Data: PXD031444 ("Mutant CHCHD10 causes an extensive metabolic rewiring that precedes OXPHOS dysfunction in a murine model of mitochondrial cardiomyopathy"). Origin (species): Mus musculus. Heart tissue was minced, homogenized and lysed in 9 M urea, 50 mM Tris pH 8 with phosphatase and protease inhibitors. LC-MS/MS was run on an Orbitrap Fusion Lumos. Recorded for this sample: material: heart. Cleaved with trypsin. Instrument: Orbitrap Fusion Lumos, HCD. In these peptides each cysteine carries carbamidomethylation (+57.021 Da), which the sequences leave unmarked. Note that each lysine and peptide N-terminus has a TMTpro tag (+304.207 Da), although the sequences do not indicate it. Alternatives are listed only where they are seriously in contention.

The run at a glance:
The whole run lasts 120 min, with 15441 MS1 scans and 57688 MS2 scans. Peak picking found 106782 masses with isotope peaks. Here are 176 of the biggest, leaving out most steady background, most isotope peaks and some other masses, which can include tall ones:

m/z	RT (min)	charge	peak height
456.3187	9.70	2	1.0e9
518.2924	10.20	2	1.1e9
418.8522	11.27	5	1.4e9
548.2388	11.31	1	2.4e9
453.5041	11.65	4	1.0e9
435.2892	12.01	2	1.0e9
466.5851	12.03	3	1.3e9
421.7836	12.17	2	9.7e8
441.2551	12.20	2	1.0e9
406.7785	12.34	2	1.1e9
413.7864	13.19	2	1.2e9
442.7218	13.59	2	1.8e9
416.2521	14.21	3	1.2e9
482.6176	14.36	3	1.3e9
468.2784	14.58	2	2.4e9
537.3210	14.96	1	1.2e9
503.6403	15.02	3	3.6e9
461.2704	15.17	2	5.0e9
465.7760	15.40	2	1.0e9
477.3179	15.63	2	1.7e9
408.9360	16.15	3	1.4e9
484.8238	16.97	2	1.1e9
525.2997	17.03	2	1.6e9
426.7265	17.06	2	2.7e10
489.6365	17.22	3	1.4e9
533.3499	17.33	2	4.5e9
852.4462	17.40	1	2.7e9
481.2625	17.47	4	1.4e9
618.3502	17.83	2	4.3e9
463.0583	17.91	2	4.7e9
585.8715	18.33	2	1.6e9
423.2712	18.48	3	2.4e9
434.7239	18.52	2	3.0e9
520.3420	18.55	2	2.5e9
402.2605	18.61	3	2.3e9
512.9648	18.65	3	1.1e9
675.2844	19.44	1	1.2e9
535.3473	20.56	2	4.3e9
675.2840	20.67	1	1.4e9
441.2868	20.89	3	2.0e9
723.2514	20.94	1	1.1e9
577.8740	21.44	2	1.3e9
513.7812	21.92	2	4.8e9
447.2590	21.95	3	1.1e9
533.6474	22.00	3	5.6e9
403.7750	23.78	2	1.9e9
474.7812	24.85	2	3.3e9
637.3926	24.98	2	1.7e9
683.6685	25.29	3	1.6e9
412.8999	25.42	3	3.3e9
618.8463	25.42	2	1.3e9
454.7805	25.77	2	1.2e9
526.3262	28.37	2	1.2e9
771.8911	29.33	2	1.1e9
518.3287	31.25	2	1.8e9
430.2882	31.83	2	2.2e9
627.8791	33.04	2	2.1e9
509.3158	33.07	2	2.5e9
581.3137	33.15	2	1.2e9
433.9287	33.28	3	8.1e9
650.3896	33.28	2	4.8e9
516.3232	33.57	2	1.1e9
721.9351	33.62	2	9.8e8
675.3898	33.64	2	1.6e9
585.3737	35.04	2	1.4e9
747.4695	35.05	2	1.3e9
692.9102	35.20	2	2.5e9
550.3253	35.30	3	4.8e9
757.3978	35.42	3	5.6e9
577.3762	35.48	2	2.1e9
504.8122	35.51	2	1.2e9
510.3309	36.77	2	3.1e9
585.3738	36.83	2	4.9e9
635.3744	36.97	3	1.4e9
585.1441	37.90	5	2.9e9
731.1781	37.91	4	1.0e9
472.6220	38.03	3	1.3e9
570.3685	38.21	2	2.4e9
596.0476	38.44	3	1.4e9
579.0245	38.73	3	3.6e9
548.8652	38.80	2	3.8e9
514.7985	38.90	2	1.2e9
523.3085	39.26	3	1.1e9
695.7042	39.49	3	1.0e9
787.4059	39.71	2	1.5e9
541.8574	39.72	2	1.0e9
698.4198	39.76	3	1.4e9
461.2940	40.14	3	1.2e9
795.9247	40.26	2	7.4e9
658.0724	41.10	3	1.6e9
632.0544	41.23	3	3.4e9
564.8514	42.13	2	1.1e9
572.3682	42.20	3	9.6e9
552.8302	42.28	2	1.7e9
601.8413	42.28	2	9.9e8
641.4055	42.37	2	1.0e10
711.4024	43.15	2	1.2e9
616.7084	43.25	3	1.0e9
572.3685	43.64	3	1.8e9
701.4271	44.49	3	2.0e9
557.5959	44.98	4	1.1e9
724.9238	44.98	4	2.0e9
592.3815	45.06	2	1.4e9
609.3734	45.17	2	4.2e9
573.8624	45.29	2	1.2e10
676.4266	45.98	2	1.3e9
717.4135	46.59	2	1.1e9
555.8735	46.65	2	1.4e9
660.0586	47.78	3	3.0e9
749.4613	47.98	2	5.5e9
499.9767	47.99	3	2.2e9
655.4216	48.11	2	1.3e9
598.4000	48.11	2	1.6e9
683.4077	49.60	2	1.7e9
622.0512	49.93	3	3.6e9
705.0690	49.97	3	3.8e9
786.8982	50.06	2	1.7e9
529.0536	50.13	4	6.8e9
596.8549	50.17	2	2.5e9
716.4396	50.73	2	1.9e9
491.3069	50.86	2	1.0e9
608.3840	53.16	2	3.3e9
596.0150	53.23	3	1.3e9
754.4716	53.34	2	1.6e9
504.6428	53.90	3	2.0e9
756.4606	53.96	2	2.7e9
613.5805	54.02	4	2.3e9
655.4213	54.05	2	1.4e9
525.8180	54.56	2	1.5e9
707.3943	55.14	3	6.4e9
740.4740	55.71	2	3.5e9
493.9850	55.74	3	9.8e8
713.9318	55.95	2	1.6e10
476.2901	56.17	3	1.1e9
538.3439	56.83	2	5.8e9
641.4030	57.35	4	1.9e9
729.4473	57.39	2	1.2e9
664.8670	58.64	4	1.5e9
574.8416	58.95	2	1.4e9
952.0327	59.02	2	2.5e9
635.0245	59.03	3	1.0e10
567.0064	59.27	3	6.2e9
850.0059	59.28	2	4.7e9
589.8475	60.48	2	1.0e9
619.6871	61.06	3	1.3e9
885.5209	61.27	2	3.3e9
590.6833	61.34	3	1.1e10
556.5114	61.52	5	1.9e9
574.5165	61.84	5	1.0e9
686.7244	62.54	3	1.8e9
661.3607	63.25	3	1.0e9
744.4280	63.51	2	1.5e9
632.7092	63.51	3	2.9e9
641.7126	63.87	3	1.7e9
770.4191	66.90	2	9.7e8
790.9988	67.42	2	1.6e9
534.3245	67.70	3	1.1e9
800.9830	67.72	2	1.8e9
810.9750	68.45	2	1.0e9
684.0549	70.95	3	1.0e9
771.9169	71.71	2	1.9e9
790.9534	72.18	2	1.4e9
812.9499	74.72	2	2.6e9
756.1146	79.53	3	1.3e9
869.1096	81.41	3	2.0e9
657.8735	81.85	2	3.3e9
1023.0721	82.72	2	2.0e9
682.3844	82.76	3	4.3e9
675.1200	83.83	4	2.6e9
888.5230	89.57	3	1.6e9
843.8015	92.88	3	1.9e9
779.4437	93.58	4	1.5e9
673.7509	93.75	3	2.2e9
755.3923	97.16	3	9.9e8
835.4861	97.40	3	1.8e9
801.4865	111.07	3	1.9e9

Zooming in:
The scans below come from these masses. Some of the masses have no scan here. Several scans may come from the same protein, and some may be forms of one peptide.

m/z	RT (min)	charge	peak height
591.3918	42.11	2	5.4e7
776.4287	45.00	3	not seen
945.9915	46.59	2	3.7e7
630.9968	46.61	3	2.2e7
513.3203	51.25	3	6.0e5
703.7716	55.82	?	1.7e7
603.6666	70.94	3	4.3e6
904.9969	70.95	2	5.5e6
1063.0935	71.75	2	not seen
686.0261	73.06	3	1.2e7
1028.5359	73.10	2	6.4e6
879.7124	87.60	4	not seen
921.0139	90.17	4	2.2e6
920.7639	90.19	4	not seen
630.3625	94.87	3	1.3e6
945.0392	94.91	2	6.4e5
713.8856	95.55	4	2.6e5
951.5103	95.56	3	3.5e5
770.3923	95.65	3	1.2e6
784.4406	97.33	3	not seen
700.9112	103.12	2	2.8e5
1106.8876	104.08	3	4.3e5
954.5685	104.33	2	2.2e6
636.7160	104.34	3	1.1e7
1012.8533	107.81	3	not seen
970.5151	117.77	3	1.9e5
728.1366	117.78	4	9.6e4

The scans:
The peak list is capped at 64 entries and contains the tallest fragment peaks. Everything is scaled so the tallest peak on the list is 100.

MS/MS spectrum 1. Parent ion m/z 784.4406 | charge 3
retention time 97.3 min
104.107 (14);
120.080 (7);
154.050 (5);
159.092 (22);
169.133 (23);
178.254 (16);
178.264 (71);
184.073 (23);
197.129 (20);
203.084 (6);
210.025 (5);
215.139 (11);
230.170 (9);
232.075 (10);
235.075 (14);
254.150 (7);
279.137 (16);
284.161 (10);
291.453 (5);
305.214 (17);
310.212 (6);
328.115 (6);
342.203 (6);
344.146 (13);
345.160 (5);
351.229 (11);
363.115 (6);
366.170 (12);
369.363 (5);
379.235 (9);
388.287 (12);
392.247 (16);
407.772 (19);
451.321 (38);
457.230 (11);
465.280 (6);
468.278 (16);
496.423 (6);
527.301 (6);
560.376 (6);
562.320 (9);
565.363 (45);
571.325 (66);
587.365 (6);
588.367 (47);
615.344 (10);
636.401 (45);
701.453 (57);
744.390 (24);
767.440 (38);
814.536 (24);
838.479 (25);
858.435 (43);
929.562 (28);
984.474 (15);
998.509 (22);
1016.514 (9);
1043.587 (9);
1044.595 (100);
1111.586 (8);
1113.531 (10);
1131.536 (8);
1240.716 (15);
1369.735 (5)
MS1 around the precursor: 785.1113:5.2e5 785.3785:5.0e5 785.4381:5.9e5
Annotated peaks: 451.32: y1, 565.36: y2, 636.40: y3, 767.44: y4, 838.48: y5, 998.51: y6, 1111.59: y7, 392.25: b1, 588.37: b3, 701.45: b4, 814.54: b5, 929.56: b6, 1044.60: b7, 1240.72: b9, 560.38: a3, 169.13: internal-PV-CO, 197.13: internal-PV, 203.08: internal-AM, 232.08: internal-CA, 310.21: internal-PVL, 328.12: internal-DDP, 342.20: internal-LLD, 344.15: internal-LDD, 345.16: internal-LCA, 363.12: internal-CAM, 457.23: internal-LLDD, 305.21: tag ion
Peptide call: SPVLLDDPVLCAMANK
Certainty: almost certain
Protein: 3-alpha-hydroxysteroid dehydrogenase type 1 (Akr1c14, Q91WT7)

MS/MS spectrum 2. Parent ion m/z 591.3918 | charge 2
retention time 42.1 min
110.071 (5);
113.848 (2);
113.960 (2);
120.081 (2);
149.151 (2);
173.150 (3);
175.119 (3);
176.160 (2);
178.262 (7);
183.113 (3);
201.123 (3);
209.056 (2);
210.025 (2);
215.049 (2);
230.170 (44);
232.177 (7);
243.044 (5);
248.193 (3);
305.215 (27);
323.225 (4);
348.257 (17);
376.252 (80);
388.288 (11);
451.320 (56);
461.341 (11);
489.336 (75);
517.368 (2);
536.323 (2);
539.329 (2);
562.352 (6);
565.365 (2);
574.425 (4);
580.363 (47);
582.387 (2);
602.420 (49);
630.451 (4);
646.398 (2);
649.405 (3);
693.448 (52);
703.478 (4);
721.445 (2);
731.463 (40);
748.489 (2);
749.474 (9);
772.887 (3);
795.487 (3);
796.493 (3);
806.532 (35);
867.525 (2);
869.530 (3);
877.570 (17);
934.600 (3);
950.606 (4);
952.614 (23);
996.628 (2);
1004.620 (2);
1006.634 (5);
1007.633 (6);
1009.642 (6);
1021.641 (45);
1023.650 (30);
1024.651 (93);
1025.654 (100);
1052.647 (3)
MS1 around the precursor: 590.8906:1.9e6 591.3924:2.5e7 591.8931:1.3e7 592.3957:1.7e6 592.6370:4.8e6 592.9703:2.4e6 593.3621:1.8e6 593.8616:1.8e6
Annotated peaks: -
Peptide call: none found

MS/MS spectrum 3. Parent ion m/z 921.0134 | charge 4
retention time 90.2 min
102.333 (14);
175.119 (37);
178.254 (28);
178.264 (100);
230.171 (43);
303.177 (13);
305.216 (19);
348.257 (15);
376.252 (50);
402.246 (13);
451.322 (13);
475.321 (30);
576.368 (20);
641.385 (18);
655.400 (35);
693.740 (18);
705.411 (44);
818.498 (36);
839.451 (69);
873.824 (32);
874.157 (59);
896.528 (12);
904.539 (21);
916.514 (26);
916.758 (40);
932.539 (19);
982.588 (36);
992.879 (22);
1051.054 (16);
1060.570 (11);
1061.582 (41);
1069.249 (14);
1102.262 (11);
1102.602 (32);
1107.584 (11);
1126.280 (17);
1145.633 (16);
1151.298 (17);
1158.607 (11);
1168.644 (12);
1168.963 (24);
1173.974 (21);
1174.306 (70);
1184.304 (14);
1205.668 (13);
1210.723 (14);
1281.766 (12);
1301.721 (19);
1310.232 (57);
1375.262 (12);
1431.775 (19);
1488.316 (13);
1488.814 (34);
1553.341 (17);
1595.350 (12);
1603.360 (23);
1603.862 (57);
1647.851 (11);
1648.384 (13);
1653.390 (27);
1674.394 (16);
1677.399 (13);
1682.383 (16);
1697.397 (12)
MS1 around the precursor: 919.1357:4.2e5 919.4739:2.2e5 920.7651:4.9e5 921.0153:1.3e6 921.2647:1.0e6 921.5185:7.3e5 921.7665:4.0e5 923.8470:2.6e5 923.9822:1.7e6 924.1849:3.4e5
Annotated peaks: 175.12: y1, 303.18: y3, 402.25: y4, 1210.72: y8, 1281.77: y9, 641.39: y9++, 904.54: y14++, 982.59: y15++, 655.40: y15+++, 693.74: y16+++, 1310.23: y21++, 873.82: y21+++, 1431.78: y23++, 1488.32: y24++, 1603.36: y26++, 1069.25: y26+++, 1102.26: y27+++, 376.25: b1, 475.32: b2, 576.37: b3, 705.41: b4, 818.50: b5, 932.54: b6, 1061.58: b7, 1060.57: b23+++, 1145.63: b26+++, 1301.72: y21-NH3++, 348.26: a1, 916.51: precursor-NH3++++, 305.22: tag ion, 874.16: y21+++ isotope, 916.76: precursor-NH3++++ isotope, 1102.60: y27+++ isotope, 1488.81: y24++ isotope, 1603.86: y26++ isotope
Peptide call: AVTELNEPLSNEDRNLLSVAYKNVVGAR isolated at M+1
Certainty: more likely than not
Runners-up: AVTELNEPLSN[Deamidated]EDRNLLSVAYKNVVGAR [less likely]
A deamidated peptide is hard to tell from a heavier isotope of the unmodified one.
Protein: 14-3-3 protein eta (Ywhah, P68510)

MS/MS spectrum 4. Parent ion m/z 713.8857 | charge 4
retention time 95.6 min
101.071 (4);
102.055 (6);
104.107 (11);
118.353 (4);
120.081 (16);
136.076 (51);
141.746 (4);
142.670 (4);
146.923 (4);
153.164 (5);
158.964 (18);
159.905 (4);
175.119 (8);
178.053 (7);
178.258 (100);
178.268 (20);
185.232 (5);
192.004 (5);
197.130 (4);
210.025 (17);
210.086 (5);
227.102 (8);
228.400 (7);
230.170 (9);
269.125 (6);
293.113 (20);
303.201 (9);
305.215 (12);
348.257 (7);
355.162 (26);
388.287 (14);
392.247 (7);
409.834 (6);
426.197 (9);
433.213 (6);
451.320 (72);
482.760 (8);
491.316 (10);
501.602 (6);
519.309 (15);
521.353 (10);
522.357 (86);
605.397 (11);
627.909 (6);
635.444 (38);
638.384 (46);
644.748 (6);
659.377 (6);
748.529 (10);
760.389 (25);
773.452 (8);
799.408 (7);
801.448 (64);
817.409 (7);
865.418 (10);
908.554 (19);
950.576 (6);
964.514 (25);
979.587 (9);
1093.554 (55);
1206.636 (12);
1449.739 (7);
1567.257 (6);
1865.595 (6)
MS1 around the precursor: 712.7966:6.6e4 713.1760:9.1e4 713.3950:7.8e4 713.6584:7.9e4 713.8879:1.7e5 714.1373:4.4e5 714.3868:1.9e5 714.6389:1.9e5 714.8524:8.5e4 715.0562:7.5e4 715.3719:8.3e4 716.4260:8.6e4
Annotated peaks: 451.32: y1, 522.36: y2, 635.44: y3, 748.53: y4, 908.55: y5, 979.59: y6, 392.25: b1, 491.32: b2, 638.38: b3, 801.45: b4, 964.51: b5, 1093.55: b6, 1206.64: b7, 773.45: a4, 227.10: internal-PE, 293.11: internal-YE, 355.16: internal-PEQ, 426.20: internal-APEQ, 101.07: imm. Q, 102.06: imm. E, 120.08: imm. F, 136.08: imm. Y, 305.22: tag ion
Peptide call: SVFYYEIQNAPEQACLLAK
Certainty: almost certain
Protein: 14-3-3 protein eta (Ywhah, P68510)

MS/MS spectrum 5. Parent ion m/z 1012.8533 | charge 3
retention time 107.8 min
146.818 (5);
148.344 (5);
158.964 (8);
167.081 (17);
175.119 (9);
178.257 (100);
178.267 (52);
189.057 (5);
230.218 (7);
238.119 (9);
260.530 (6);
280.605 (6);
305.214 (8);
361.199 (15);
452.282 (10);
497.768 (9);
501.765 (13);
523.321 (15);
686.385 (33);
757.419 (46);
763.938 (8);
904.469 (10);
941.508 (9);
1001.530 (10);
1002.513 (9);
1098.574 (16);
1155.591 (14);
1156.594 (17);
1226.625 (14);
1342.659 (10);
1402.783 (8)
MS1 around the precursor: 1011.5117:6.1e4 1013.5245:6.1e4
Annotated peaks: 175.12: y1, 361.20: y2, 904.47: y7, 1001.53: y8, 1098.57: y9, 1155.59: y10, 1226.63: y11, 452.28: b1, 523.32: b2, 686.39: b3, 757.42: b4, 941.51: b6, 305.21: tag ion, 1156.59: y10 isotope
Peptide call: FAYAPSALEGSPSLDAGPPPFGLEWR
Certainty: highly likely
Protein: Tapasin (Tapbp, Q9R233)

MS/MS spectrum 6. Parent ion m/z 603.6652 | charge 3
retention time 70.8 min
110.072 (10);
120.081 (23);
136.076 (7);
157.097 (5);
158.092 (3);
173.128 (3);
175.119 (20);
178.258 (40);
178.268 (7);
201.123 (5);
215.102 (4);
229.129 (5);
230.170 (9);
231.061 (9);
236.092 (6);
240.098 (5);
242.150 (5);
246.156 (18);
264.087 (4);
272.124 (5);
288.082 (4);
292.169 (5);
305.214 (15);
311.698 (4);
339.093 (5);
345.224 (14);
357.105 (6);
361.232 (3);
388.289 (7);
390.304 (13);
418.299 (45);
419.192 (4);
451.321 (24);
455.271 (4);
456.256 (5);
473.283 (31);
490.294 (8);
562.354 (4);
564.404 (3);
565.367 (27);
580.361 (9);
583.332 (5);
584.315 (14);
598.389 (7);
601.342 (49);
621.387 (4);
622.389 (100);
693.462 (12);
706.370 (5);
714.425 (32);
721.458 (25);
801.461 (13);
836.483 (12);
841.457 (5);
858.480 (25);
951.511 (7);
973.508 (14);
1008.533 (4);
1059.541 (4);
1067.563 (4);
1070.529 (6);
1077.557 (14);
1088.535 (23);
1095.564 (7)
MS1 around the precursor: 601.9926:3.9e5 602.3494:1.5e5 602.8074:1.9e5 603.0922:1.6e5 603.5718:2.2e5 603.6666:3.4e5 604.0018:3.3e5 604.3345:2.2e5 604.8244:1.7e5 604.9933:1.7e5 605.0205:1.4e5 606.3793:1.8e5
Annotated peaks: 175.12: y1, 246.16: y2, 345.22: y3, 473.28: y4, 601.34: y5, 714.43: y6, 801.46: y7, 858.48: y8, 973.51: y9, 1088.54: y10, 418.30: b1, 565.37: b2, 622.39: b3, 721.46: b4, 836.48: b5, 951.51: b6, 1008.53: b7, 1095.56: b8, 158.09: y1-NH3, 229.13: y2-NH3, 455.27: y4-H2O, 456.26: y4-NH3, 584.32: y5-NH3, 841.46: y8-NH3, 1070.53: y10-H2O, 1077.56: b8-H2O, 390.30: a1, 693.46: a4, 1067.56: a8, 157.10: internal-GV, 173.13: internal-SL-CO, 201.12: internal-SL, 215.10: internal-VD, 231.06: internal-DD, 242.15: internal-LQ, 272.12: internal-GVD, 288.08: internal-DDG, 419.19: internal-FGVD, 120.08: imm. F, 305.21: tag ion
Peptide call: LFGVDDGSLQQVAR
Certainty: almost certain
Protein: Immunity-related GTPase family M protein 3 (Igtp, Q9DCE9)

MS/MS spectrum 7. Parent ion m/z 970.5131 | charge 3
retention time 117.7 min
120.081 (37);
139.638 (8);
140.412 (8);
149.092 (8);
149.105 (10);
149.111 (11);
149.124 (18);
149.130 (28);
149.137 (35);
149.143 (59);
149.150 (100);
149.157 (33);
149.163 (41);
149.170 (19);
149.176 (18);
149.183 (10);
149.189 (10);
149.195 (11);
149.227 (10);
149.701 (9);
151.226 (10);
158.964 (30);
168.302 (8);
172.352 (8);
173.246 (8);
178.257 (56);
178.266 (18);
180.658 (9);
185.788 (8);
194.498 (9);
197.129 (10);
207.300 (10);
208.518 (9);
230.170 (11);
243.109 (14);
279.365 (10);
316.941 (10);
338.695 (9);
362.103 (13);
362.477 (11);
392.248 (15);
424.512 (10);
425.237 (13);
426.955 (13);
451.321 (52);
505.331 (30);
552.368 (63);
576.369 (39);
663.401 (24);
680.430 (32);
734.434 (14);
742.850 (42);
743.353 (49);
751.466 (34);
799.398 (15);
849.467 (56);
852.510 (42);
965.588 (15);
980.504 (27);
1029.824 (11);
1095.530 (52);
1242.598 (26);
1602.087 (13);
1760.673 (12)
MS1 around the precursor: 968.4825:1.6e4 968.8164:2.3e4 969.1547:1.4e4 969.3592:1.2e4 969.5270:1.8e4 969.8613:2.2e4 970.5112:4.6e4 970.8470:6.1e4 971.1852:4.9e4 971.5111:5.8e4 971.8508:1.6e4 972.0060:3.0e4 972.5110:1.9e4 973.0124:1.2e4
Annotated peaks: 451.32: y1, 552.37: y2, 680.43: y3, 751.47: y4, 852.51: y5, 965.59: y6, 392.25: b1, 505.33: b2, 576.37: b3, 663.40: b4, 734.43: b5, 849.47: b6, 980.50: b7, 1095.53: b8, 1242.60: b9, 362.10: internal-DMD, 120.08: imm. F
Peptide call: SIASADMDFNQLEAFLTAQTK
Certainty: almost certain
Protein: COMM domain-containing protein 1 (Commd1, Q8K4M5)

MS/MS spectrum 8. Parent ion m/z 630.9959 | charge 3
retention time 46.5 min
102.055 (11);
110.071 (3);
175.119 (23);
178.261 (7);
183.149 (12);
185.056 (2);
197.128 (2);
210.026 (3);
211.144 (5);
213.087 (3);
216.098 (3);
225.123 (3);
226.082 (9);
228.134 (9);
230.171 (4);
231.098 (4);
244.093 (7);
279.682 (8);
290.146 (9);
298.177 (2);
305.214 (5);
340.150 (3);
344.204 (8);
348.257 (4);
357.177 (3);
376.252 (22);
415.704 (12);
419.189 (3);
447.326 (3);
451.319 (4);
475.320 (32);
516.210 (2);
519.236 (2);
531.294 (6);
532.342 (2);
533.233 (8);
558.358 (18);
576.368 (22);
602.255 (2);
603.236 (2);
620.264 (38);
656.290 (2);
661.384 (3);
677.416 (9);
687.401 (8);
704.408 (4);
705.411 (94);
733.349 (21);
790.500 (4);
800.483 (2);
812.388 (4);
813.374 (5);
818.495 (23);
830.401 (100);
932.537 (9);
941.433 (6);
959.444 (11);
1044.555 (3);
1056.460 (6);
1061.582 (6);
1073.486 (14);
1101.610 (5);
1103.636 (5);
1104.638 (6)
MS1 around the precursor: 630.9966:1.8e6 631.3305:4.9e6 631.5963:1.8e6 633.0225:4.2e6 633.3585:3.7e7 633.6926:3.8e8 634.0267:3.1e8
Annotated peaks: 175.12: y1, 290.15: y2, 419.19: y3, 533.23: y4, 620.26: y5, 733.35: y6, 830.40: y7, 415.70: y7++, 959.44: y8, 1073.49: y9, 376.25: b1, 475.32: b2, 576.37: b3, 705.41: b4, 818.50: b5, 932.54: b6, 1061.58: b7, 516.21: y4-NH3, 602.26: y5-H2O, 603.24: y5-NH3, 812.39: y7-H2O, 813.37: y7-NH3, 941.43: y8-H2O, 1056.46: y9-NH3, 558.36: b3-H2O, 687.40: b4-H2O, 800.48: b5-H2O, 1044.56: b7-NH3, 348.26: a1, 447.33: a2, 677.42: a4, 790.50: a5, 183.15: internal-PL-CO, 211.14: internal-PL, 213.09: internal-TE-H2O, 216.10: internal-NE-CO, 226.08: internal-NE-H2O, 228.13: internal-LN, 231.10: internal-TE, 244.09: internal-NE, 298.18: internal-PLS, 357.18: internal-ELN, 656.29: internal-PLSNED, 102.06: imm. E, 305.21: tag ion
Peptide call: AVTELNEPLSNEDR
Certainty: almost certain
Protein: 14-3-3 protein eta (Ywhah, P68510)

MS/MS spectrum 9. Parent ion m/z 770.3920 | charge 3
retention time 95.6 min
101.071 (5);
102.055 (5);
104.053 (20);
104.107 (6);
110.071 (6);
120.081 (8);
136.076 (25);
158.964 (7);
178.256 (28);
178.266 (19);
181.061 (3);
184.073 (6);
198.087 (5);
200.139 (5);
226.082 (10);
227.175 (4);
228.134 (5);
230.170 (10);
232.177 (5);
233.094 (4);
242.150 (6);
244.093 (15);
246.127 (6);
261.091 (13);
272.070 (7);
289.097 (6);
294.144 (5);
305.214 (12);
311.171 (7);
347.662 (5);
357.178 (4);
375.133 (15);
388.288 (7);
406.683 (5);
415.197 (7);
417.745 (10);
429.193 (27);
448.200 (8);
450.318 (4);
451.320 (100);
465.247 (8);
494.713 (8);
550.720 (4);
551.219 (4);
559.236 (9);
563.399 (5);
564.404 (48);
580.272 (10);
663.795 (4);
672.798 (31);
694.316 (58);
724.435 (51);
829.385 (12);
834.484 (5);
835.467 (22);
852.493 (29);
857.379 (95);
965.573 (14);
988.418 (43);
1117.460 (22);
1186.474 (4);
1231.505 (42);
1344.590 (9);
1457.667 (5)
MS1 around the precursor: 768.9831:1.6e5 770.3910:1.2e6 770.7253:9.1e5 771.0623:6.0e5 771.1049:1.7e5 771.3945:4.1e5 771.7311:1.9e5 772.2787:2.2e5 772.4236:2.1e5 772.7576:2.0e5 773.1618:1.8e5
Annotated peaks: 451.32: y1, 564.40: y2, 724.44: y3, 852.49: y4, 965.57: y5, 465.25: b1, 580.27: b2, 694.32: b3, 857.38: b4, 988.42: b5, 1117.46: b6, 1231.51: b7, 1344.59: b8, 1457.67: b9, 834.48: y4-H2O, 835.47: y4-NH3, 829.39: a4, 200.14: internal-NL-CO, 226.08: internal-EN-H2O, 227.18: internal-LL, 228.13: internal-NL, 233.09: internal-ME-CO, 242.15: internal-LQ, 244.09: internal-EN, 261.09: internal-ME, 289.10: internal-QC, 357.18: internal-ENL, 375.13: internal-MEN, 101.07: imm. Q, 102.06: imm. E, 104.05: imm. M, 136.08: imm. Y, 305.21: tag ion
Peptide call: CDNYMENLLQCIK
Certainty: almost certain
Protein: Proline dehydrogenase 1, mitochondrial (Prodh, Q9WU79)

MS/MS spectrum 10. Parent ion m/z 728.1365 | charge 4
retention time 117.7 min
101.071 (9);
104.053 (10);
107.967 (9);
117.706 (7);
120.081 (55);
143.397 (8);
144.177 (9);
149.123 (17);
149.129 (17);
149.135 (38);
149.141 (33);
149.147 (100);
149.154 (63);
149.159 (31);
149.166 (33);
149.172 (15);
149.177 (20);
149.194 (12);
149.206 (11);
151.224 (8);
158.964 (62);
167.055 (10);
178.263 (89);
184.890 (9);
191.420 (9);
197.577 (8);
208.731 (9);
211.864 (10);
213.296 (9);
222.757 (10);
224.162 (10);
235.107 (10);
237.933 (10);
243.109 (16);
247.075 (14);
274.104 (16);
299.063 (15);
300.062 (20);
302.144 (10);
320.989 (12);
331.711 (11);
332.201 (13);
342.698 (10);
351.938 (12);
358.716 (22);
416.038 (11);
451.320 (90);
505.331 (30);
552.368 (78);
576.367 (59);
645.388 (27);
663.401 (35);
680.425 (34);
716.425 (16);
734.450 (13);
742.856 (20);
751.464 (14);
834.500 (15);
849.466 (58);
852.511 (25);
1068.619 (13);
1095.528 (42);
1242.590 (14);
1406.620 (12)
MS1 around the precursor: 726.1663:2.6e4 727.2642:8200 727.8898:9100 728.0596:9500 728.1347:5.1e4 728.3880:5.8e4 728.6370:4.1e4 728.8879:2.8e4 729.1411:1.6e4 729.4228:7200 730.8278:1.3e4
Same neutral mass as scan 7, in a different charge state and at about the same time. Shared peaks include scan 7's b6, b8, b9, y1, y2, y3, y4 and y5.
Annotated peaks: 451.32: y1, 552.37: y2, 680.43: y3, 751.46: y4, 852.51: y5, 505.33: b2, 576.37: b3, 663.40: b4, 849.47: b6, 1095.53: b8, 1242.59: b9, 331.71: y3-H2O++, 332.20: y3-NH3++, 834.50: y5-H2O, 645.39: b4-H2O, 716.43: b5-H2O, 243.11: internal-NQ, 247.08: internal-DM, 274.10: internal-SAD, 101.07: imm. Q, 104.05: imm. M, 120.08: imm. F
Peptide call: SIASADMDFNQLEAFLTAQTK
Certainty: almost certain
Protein: COMM domain-containing protein 1 (Commd1, Q8K4M5)

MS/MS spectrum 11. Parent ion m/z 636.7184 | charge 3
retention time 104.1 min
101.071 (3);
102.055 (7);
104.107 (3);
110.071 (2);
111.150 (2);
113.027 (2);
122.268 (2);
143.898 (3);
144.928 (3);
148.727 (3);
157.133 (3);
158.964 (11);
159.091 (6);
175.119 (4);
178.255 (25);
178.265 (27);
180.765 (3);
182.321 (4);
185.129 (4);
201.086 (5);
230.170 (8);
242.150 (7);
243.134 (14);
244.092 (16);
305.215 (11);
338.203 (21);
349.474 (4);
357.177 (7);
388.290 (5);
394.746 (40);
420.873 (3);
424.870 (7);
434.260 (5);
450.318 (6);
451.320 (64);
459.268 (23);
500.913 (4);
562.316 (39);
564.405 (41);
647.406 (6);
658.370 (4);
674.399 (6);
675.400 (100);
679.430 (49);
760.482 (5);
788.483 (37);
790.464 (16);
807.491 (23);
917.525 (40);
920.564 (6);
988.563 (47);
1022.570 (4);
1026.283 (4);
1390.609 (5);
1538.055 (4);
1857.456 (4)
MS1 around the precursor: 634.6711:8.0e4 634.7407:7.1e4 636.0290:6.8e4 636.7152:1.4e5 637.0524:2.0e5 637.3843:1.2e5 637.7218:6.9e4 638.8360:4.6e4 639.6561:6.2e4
Annotated peaks: 451.32: y1, 564.41: y2, 679.43: y3, 807.49: y4, 434.26: b1, 562.32: b2, 675.40: b3, 788.48: b4, 917.53: b5, 988.56: b6, 790.46: y4-NH3, 658.37: b3-NH3, 647.41: a3, 157.13: internal-AL-CO, 185.13: internal-AL, 201.09: internal-EA, 242.15: internal-QL, 243.13: internal-LE, 244.09: internal-QD, 357.18: internal-LQD, 101.07: imm. Q, 102.06: imm. E, 305.22: tag ion
Peptide call: EQLLEALQDLK
Certainty: almost certain
Protein: U8 snoRNA-decapping enzyme (Nudt16, Q6P3D0)

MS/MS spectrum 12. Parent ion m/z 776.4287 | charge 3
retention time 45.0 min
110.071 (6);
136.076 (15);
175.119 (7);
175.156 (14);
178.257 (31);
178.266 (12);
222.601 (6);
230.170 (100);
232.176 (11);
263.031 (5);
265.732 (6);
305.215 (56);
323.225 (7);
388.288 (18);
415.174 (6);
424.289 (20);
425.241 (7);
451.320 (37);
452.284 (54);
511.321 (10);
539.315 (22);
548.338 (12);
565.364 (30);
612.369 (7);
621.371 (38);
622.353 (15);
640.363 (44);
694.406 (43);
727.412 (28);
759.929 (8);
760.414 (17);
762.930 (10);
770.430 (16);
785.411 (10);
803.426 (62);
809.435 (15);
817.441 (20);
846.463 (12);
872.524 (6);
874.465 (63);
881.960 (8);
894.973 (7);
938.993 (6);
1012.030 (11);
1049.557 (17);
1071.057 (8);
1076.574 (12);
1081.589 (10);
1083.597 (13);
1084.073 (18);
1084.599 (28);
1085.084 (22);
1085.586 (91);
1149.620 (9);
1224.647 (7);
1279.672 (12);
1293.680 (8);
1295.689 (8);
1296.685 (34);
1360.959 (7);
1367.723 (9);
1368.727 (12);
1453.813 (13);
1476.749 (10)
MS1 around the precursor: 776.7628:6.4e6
Annotated peaks: 451.32: y1, 565.36: y2, 694.41: y3, 809.44: y4, 621.37: y5++, 1453.81: y7, 727.41: y7++, 762.93: y8++, 452.28: b1, 539.32: b2, 640.36: b3, 803.43: b4, 874.47: b5, 759.93: b8++, 817.44: b9++, 881.96: b10++, 548.34: y2-NH3, 622.35: b3-H2O, 785.41: b4-H2O, 424.29: a1, 511.32: a2, 612.37: a3, 846.46: a5, 770.43: precursor-H2O+++, 760.41: internal-PDKD, 136.08: imm. Y, 305.22: tag ion
Peptide call: FSTYAPDKDENK
Certainty: almost certain
Protein: Zinc finger CCCH domain-containing protein 15 (Zc3h15, Q3TIV5)

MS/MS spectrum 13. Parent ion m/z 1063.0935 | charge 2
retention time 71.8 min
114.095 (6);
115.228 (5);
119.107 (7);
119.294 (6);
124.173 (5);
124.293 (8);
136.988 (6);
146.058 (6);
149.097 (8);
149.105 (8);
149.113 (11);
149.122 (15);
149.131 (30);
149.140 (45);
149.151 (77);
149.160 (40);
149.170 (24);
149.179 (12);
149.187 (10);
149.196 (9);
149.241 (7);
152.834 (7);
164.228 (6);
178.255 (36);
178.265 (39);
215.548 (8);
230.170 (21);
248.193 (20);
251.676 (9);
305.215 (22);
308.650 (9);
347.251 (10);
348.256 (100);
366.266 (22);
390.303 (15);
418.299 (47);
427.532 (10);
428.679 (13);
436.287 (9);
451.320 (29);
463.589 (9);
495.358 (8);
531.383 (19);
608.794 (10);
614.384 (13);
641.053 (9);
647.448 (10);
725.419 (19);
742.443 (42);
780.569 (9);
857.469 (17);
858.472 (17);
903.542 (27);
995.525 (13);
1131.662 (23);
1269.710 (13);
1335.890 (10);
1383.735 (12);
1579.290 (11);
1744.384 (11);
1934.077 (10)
Annotated peaks: 451.32: y1, 614.38: y2, 742.44: y3, 418.30: b1, 531.38: b2, 1383.74: b10, 725.42: y3-NH3, 390.30: a1, 305.22: tag ion
Peptide call: LLEGEDAHLTQYK
Certainty: about even
Protein: Keratin, type I cytoskeletal 17 (Krt17, Q9QWL7) (or a close relative), a common contaminant, if the peptide is right

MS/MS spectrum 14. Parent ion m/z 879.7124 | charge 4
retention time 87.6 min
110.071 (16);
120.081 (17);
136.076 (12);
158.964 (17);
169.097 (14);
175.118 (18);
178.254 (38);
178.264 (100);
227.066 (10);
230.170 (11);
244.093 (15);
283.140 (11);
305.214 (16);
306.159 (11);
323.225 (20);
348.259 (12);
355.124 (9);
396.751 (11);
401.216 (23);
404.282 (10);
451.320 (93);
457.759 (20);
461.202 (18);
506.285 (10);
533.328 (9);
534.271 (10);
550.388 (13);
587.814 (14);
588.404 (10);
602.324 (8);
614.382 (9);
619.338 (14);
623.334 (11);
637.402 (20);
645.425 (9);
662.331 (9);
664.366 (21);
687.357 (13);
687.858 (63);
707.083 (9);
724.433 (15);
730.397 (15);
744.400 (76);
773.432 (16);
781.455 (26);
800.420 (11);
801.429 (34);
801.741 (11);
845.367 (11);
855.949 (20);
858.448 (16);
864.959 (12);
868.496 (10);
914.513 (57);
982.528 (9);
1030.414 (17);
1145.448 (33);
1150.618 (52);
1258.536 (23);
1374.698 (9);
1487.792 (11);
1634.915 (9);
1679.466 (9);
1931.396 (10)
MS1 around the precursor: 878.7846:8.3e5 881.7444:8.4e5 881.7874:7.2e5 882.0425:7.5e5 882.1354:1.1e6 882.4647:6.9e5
Annotated peaks: 451.32: y1, 637.40: y2, 724.43: y3, 781.46: y4, 868.50: y5, 982.53: y6, 1150.62: y8, 404.28: b1, 533.33: b2, 664.37: b3, 801.43: b4, 401.22: b4++, 914.51: b5, 457.76: b5++, 506.29: b6++, 587.81: b7++, 623.33: b8++, 1374.70: b9, 687.86: b9++, 1487.79: b10, 744.40: b10++, 864.96: b13++, 602.32: y9-H2O++, 855.95: b13-H2O++, 773.43: a4, 169.10: internal-AP, 283.14: internal-PAN, 461.20: internal-PYAE, 110.07: imm. H, 136.08: imm. Y, 305.21: tag ion
Peptide call: VEMHLPYAELPSGPPGLTTAPANSGSWK
Certainty: highly likely
Protein: Transforming, acidic coiled-coil containing protein 2 (Tacc2, E9Q8T1)

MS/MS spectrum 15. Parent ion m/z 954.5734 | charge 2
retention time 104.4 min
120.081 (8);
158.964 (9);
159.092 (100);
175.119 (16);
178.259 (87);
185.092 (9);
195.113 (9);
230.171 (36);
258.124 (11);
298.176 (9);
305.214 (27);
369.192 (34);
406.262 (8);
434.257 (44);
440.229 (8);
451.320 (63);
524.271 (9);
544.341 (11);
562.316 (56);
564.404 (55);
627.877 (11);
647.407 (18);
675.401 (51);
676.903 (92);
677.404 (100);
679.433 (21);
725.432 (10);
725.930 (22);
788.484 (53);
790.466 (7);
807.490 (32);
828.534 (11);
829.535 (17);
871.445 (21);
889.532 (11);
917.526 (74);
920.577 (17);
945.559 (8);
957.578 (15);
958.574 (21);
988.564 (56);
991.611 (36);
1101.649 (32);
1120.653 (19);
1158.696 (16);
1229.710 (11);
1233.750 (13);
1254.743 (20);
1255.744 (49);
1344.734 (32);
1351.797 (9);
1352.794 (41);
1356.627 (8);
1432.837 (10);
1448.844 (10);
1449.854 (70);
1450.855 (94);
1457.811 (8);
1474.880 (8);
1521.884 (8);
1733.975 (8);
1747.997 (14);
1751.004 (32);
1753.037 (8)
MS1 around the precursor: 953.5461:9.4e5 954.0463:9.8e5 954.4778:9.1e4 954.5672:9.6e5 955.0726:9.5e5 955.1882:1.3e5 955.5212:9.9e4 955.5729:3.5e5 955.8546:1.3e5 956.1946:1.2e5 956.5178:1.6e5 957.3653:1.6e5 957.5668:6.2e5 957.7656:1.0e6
The same neutral mass as scan 11, in a different charge state and at about the same time. Shared peaks include scan 11's b3, b4, b5, b6, y1, y2, y3 and y4.
Annotated peaks: 451.32: y1, 564.40: y2, 679.43: y3, 807.49: y4, 920.58: y5, 991.61: y6, 1120.65: y7, 1474.88: y10, 434.26: b1, 562.32: b2, 675.40: b3, 788.48: b4, 917.53: b5, 988.56: b6, 1101.65: b7, 1229.71: b8, 1344.73: b9, 1457.81: b10, 790.47: y4-NH3, 406.26: a1, 647.41: a3, 889.53: a5, 945.56: precursor-H2O++, 305.21: tag ion
Peptide call: EQLLEALQDLK
Certainty: almost certain
Protein: U8 snoRNA-decapping enzyme (Nudt16, Q6P3D0)

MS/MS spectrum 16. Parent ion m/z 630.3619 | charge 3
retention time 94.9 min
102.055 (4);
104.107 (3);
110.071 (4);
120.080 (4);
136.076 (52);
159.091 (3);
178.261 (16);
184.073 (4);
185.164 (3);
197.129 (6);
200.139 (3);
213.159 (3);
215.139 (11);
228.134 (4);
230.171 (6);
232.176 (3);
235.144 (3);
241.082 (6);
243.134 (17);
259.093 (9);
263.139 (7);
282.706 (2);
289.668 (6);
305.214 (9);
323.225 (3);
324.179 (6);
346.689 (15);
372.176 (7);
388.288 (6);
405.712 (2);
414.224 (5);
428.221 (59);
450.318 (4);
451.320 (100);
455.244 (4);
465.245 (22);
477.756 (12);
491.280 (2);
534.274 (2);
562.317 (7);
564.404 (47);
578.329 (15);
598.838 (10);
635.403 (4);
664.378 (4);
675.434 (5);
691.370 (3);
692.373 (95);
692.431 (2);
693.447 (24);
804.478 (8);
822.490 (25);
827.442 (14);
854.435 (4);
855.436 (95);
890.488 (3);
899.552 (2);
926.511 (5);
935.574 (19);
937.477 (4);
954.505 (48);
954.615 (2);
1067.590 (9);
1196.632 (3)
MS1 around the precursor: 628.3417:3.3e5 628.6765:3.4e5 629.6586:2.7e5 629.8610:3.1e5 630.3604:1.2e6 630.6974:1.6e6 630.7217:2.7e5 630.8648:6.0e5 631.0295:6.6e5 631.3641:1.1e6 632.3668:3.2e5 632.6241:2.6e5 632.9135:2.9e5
Annotated peaks: 451.32: y1, 564.40: y2, 282.71: y2++, 693.45: y3, 822.49: y4, 935.57: y5, 465.25: b1, 578.33: b2, 692.37: b3, 855.44: b4, 954.51: b5, 1067.59: b6, 1196.63: b7, 675.43: y3-H2O, 804.48: y4-H2O, 937.48: b5-NH3, 664.38: a3, 827.44: a4, 926.51: a5, 185.16: internal-VL-CO, 200.14: internal-LN-CO, 213.16: internal-VL, 215.14: internal-LE-CO, 228.13: internal-LN, 235.14: internal-YV-CO, 241.08: internal-EE-H2O, 243.13: internal-LE, 259.09: internal-EE, 263.14: internal-YV, 372.18: internal-LEE, 102.06: imm. E, 136.08: imm. Y, 305.21: tag ion
Peptide call: CLNYVLEELK
Certainty: almost certain
Protein: Proline dehydrogenase 1, mitochondrial (Prodh, Q9WU79)

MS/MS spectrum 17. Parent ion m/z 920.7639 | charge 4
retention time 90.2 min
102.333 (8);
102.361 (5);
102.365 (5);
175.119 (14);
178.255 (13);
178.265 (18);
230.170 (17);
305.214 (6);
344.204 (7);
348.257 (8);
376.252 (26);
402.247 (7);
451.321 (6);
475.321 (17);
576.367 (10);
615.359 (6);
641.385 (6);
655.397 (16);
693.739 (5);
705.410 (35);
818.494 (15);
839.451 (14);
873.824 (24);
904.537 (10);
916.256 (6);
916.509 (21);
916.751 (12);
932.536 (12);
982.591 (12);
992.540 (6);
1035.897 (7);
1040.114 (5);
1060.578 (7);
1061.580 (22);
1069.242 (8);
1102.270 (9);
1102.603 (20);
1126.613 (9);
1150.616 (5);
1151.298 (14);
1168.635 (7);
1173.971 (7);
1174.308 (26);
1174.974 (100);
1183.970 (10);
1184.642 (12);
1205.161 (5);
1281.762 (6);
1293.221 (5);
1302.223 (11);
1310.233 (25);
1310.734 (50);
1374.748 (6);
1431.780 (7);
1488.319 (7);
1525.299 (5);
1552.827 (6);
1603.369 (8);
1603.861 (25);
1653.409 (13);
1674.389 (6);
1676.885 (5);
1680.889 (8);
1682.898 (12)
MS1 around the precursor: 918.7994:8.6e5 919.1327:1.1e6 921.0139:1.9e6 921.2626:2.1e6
Against scan 8, the neutral mass is about 1789.06 Da heavier. Recurring here: scan 8's b1, b2, b3, b4, b5, b6, b7 and y1. Shifted by that mass, divided by the ion's charge: that scan's y7++ to 1310.23 (y21++ here).
Annotated peaks: 175.12: y1, 402.25: y4, 615.36: y6, 1281.76: y9, 641.39: y9++, 904.54: y14++, 982.59: y15++, 655.40: y15+++, 1040.11: y16++, 693.74: y16+++, 1205.16: y19++, 1310.23: y21++, 873.82: y21+++, 1374.75: y22++, 1431.78: y23++, 1488.32: y24++, 992.54: y24+++, 1552.83: y25++, 1603.37: y26++, 1069.24: y26+++, 1102.27: y27+++, 376.25: b1, 475.32: b2, 576.37: b3, 705.41: b4, 818.49: b5, 932.54: b6, 1061.58: b7, 1150.62: b18++, 1060.58: b23+++, 1126.61: b25+++, 348.26: a1, 916.26: precursor-H2O++++, 916.51: precursor-NH3++++, 305.21: tag ion, 1102.60: y27+++ isotope, 1310.73: y21++ isotope, 1603.86: y26++ isotope
Peptide call: AVTELNEPLSNEDRNLLSVAYKNVVGAR
Certainty: almost certain
Protein: 14-3-3 protein eta (Ywhah, P68510)

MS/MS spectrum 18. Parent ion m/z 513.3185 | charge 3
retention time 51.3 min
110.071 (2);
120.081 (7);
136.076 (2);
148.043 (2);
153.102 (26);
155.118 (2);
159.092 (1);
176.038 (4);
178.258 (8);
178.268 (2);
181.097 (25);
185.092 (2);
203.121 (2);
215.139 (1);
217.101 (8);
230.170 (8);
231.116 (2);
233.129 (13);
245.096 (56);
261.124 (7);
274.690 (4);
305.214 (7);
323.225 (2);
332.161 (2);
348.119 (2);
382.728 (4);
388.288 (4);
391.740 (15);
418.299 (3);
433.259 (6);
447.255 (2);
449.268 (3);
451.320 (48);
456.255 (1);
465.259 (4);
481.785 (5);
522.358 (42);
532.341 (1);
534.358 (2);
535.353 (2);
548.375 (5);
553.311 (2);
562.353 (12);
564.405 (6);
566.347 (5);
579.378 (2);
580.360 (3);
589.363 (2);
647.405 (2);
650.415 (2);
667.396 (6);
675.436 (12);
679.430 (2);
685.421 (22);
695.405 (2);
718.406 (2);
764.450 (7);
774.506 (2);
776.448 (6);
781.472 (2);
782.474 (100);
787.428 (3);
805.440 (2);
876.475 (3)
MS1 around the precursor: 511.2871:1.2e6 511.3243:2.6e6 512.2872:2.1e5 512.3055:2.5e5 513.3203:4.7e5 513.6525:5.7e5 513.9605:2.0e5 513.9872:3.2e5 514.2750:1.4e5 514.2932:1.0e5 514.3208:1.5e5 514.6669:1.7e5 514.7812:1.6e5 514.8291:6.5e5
Annotated peaks: 451.32: y1, 580.36: y2, 667.40: y3, 764.45: y4, 382.73: y4++, 449.27: b2, 562.35: b3, 675.44: b4, 774.51: b5, 534.36: a3, 305.21: tag ion
Peptide call: SGILVPSEK
Certainty: highly likely
Protein: Microtubule-associated protein 2 (Map2, P20357)

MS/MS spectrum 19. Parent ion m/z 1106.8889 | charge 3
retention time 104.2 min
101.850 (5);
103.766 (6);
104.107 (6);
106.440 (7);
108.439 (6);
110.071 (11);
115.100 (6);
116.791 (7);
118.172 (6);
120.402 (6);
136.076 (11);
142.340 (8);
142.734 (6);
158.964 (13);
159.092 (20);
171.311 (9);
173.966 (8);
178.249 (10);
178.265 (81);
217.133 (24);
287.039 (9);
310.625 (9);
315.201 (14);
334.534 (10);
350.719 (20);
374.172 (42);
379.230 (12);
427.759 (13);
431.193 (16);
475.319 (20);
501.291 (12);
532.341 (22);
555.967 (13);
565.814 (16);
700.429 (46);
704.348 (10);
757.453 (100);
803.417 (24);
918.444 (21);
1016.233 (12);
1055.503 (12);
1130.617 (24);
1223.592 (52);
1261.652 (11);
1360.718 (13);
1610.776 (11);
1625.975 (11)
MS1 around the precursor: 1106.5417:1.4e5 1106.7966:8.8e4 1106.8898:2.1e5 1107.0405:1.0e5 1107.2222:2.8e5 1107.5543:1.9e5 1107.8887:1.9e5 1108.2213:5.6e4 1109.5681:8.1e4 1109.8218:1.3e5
Annotated peaks: 704.35: y5, 803.42: y6, 918.44: y7, 1055.50: y8, 1223.59: y10, 475.32: b2, 532.34: b3, 700.43: b5, 757.45: b6, 1130.62: b9, 1261.65: b10, 1360.72: b11, 374.17: internal-PFE, 431.19: internal-GPFE, 110.07: imm. H, 136.08: imm. Y, 159.09: imm. W
Peptide call: GLGPAGPFEMVYWTGDIPAHDVWQQSR
Certainty: highly likely
Protein: Sphingomyelin phosphodiesterase (Smpd1, Q04519)

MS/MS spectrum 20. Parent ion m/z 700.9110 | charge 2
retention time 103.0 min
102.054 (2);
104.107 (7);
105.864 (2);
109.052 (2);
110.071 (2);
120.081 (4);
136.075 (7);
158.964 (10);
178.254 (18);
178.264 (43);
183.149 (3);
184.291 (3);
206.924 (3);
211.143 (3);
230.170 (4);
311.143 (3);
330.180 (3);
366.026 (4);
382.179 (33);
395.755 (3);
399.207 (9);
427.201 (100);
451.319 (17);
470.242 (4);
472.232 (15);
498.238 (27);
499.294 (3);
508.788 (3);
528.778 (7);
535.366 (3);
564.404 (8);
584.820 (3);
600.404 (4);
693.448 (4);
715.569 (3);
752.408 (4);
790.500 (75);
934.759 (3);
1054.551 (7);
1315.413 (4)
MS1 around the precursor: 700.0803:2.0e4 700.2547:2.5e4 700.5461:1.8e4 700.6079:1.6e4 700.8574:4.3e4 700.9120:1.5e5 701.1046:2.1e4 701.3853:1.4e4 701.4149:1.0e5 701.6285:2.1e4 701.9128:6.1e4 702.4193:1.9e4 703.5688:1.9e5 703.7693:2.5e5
Annotated peaks: -
Peptide call: no peptide assigned

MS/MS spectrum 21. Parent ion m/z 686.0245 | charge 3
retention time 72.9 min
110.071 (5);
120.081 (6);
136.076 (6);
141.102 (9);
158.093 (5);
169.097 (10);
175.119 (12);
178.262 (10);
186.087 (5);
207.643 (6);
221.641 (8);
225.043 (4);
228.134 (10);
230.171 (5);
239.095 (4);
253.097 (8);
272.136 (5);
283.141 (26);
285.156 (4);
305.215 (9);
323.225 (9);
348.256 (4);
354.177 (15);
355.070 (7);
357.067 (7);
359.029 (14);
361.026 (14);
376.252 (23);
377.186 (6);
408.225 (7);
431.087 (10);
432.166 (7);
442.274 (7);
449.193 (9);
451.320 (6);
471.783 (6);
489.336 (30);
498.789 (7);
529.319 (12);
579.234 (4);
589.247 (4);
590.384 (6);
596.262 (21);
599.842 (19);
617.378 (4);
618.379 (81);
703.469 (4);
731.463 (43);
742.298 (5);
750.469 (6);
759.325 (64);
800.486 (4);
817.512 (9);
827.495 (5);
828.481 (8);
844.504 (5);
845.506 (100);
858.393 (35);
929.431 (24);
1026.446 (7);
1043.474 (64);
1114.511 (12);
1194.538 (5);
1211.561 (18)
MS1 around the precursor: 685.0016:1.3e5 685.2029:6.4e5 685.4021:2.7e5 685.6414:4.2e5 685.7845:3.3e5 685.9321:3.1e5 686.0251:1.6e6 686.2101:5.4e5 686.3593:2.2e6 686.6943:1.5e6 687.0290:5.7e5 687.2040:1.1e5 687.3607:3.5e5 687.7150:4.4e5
Annotated peaks: 175.12: y1, 449.19: y3, 596.26: y4, 759.33: y5, 858.39: y6, 929.43: y7, 1043.47: y8, 1114.51: y9, 1211.56: y10, 376.25: b1, 489.34: b2, 618.38: b3, 731.46: b4, 845.51: b5, 158.09: y1-NH3, 272.14: y2-NH3, 432.17: y3-NH3, 579.23: y4-NH3, 742.30: y5-NH3, 1026.45: y8-NH3, 1194.54: y10-NH3, 827.50: b5-H2O, 828.48: b5-NH3, 348.26: a1, 590.38: a3, 703.47: a4, 817.51: a5, 141.10: internal-PA-CO, 169.10: internal-PA, 186.09: internal-AN, 228.13: internal-LN, 283.14: internal-NPA, 285.16: internal-NAV, 354.18: internal-PANA, 120.08: imm. F, 136.08: imm. Y, 305.22: tag ion
Peptide call: AIELNPANAVYFCNR
Certainty: almost certain
Protein: Small glutamine-rich tetratricopeptide repeat-containing protein alpha (Sgta, Q8BJU0)

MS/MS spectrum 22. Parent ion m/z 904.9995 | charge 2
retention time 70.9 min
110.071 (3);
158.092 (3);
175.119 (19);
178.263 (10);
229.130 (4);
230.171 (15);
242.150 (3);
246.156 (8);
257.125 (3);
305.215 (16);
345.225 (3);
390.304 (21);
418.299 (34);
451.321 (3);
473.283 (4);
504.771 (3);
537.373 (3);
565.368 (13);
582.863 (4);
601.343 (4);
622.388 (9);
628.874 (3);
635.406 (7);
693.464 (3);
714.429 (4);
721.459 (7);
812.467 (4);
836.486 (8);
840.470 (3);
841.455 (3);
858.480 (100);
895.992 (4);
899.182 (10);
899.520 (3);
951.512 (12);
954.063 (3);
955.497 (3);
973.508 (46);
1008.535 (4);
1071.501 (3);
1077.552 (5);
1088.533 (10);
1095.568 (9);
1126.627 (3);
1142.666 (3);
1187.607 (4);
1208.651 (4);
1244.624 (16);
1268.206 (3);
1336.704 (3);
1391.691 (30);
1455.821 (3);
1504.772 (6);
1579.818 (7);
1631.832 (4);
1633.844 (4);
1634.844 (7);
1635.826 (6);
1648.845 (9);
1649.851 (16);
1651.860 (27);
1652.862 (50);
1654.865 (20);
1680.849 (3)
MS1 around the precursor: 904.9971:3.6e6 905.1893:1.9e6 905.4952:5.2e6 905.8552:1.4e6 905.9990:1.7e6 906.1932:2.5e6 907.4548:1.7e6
Same neutral mass as scan 6, in a different charge state and at about the same time. The peaks in common include that scan's y2, y3, y4, y5, y6, y8, y9 and y10.
Annotated peaks: 175.12: y1, 246.16: y2, 345.23: y3, 473.28: y4, 601.34: y5, 714.43: y6, 858.48: y8, 973.51: y9, 1088.53: y10, 1187.61: y11, 1244.62: y12, 1391.69: y13, 418.30: b1, 565.37: b2, 622.39: b3, 721.46: b4, 836.49: b5, 951.51: b6, 1008.54: b7, 1095.57: b8, 1208.65: b9, 1336.70: b10, 158.09: y1-NH3, 229.13: y2-NH3, 840.47: y8-H2O, 841.46: y8-NH3, 955.50: y9-H2O, 1071.50: y10-NH3, 1077.55: b8-H2O, 390.30: a1, 537.37: a2, 693.46: a4, 895.99: precursor-H2O++, 242.15: internal-LQ, 257.13: internal-QQ, 305.22: tag ion
Peptide call: LFGVDDGSLQQVAR
Certainty: almost certain
Protein: Immunity-related GTPase family M protein 3 (Igtp, Q9DCE9)

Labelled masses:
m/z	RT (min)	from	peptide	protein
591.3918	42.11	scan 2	no label	-
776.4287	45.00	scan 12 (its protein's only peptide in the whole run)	FSTYAPDKDENK	Zc3h15 (rests on one peptide)
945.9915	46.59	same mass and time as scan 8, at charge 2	AVTELNEPLSNEDR	Ywhah
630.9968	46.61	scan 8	AVTELNEPLSNEDR	Ywhah
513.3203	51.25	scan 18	SGILVPSEK	Map2
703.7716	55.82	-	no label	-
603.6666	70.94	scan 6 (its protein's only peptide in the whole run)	LFGVDDGSLQQVAR	Igtp (rests on one peptide)
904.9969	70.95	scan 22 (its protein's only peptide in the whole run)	LFGVDDGSLQQVAR	Igtp (rests on one peptide)
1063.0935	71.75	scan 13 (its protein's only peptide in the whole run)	LLEGEDAHLTQYK (uncertain)	Krt17 (or a close relative), a contaminant, if the peptide is right (rests on one peptide)
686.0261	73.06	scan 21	AIELNPANAVYFCNR	Sgta
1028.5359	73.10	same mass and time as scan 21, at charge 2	AIELNPANAVYFCNR	Sgta
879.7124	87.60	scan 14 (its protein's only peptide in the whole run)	VEMHLPYAELPSGPPGLTTAPANSGSWK	Tacc2 (rests on one peptide)
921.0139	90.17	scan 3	AVTELNEPLSNEDRNLLSVAYKNVVGAR isolated at M+1 (uncertain)	Ywhah
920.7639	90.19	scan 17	AVTELNEPLSNEDRNLLSVAYKNVVGAR	Ywhah
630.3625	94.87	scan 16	CLNYVLEELK	Prodh
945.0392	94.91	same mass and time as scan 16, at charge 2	CLNYVLEELK	Prodh
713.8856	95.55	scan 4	SVFYYEIQNAPEQACLLAK	Ywhah
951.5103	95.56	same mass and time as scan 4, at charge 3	SVFYYEIQNAPEQACLLAK	Ywhah
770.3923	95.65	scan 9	CDNYMENLLQCIK	Prodh
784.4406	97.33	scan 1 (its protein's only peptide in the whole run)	SPVLLDDPVLCAMANK	Akr1c14 (rests on one peptide)
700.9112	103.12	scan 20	no label	-
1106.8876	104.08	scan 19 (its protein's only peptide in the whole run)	GLGPAGPFEMVYWTGDIPAHDVWQQSR	Smpd1 (rests on one peptide)
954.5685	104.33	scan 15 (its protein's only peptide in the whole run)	EQLLEALQDLK	Nudt16 (rests on one peptide)
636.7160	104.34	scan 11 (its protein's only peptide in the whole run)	EQLLEALQDLK	Nudt16 (rests on one peptide)
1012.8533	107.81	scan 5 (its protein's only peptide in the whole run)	FAYAPSALEGSPSLDAGPPPFGLEWR	Tapbp (rests on one peptide)
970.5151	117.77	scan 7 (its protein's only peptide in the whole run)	SIASADMDFNQLEAFLTAQTK	Commd1 (rests on one peptide)
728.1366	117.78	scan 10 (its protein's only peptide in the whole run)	SIASADMDFNQLEAFLTAQTK	Commd1 (rests on one peptide)

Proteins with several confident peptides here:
- Scans 3, 4, 8 and 17: 3 peptides of 14-3-3 protein eta (Ywhah, P68510). These scans cover residues 29-56 and 180-198 of its 246 residues.
- Scans 9 and 16: 2 peptides of Proline dehydrogenase 1, mitochondrial (Prodh, Q9WU79). These scans cover residues 207-219 and 476-485 of its 599 residues.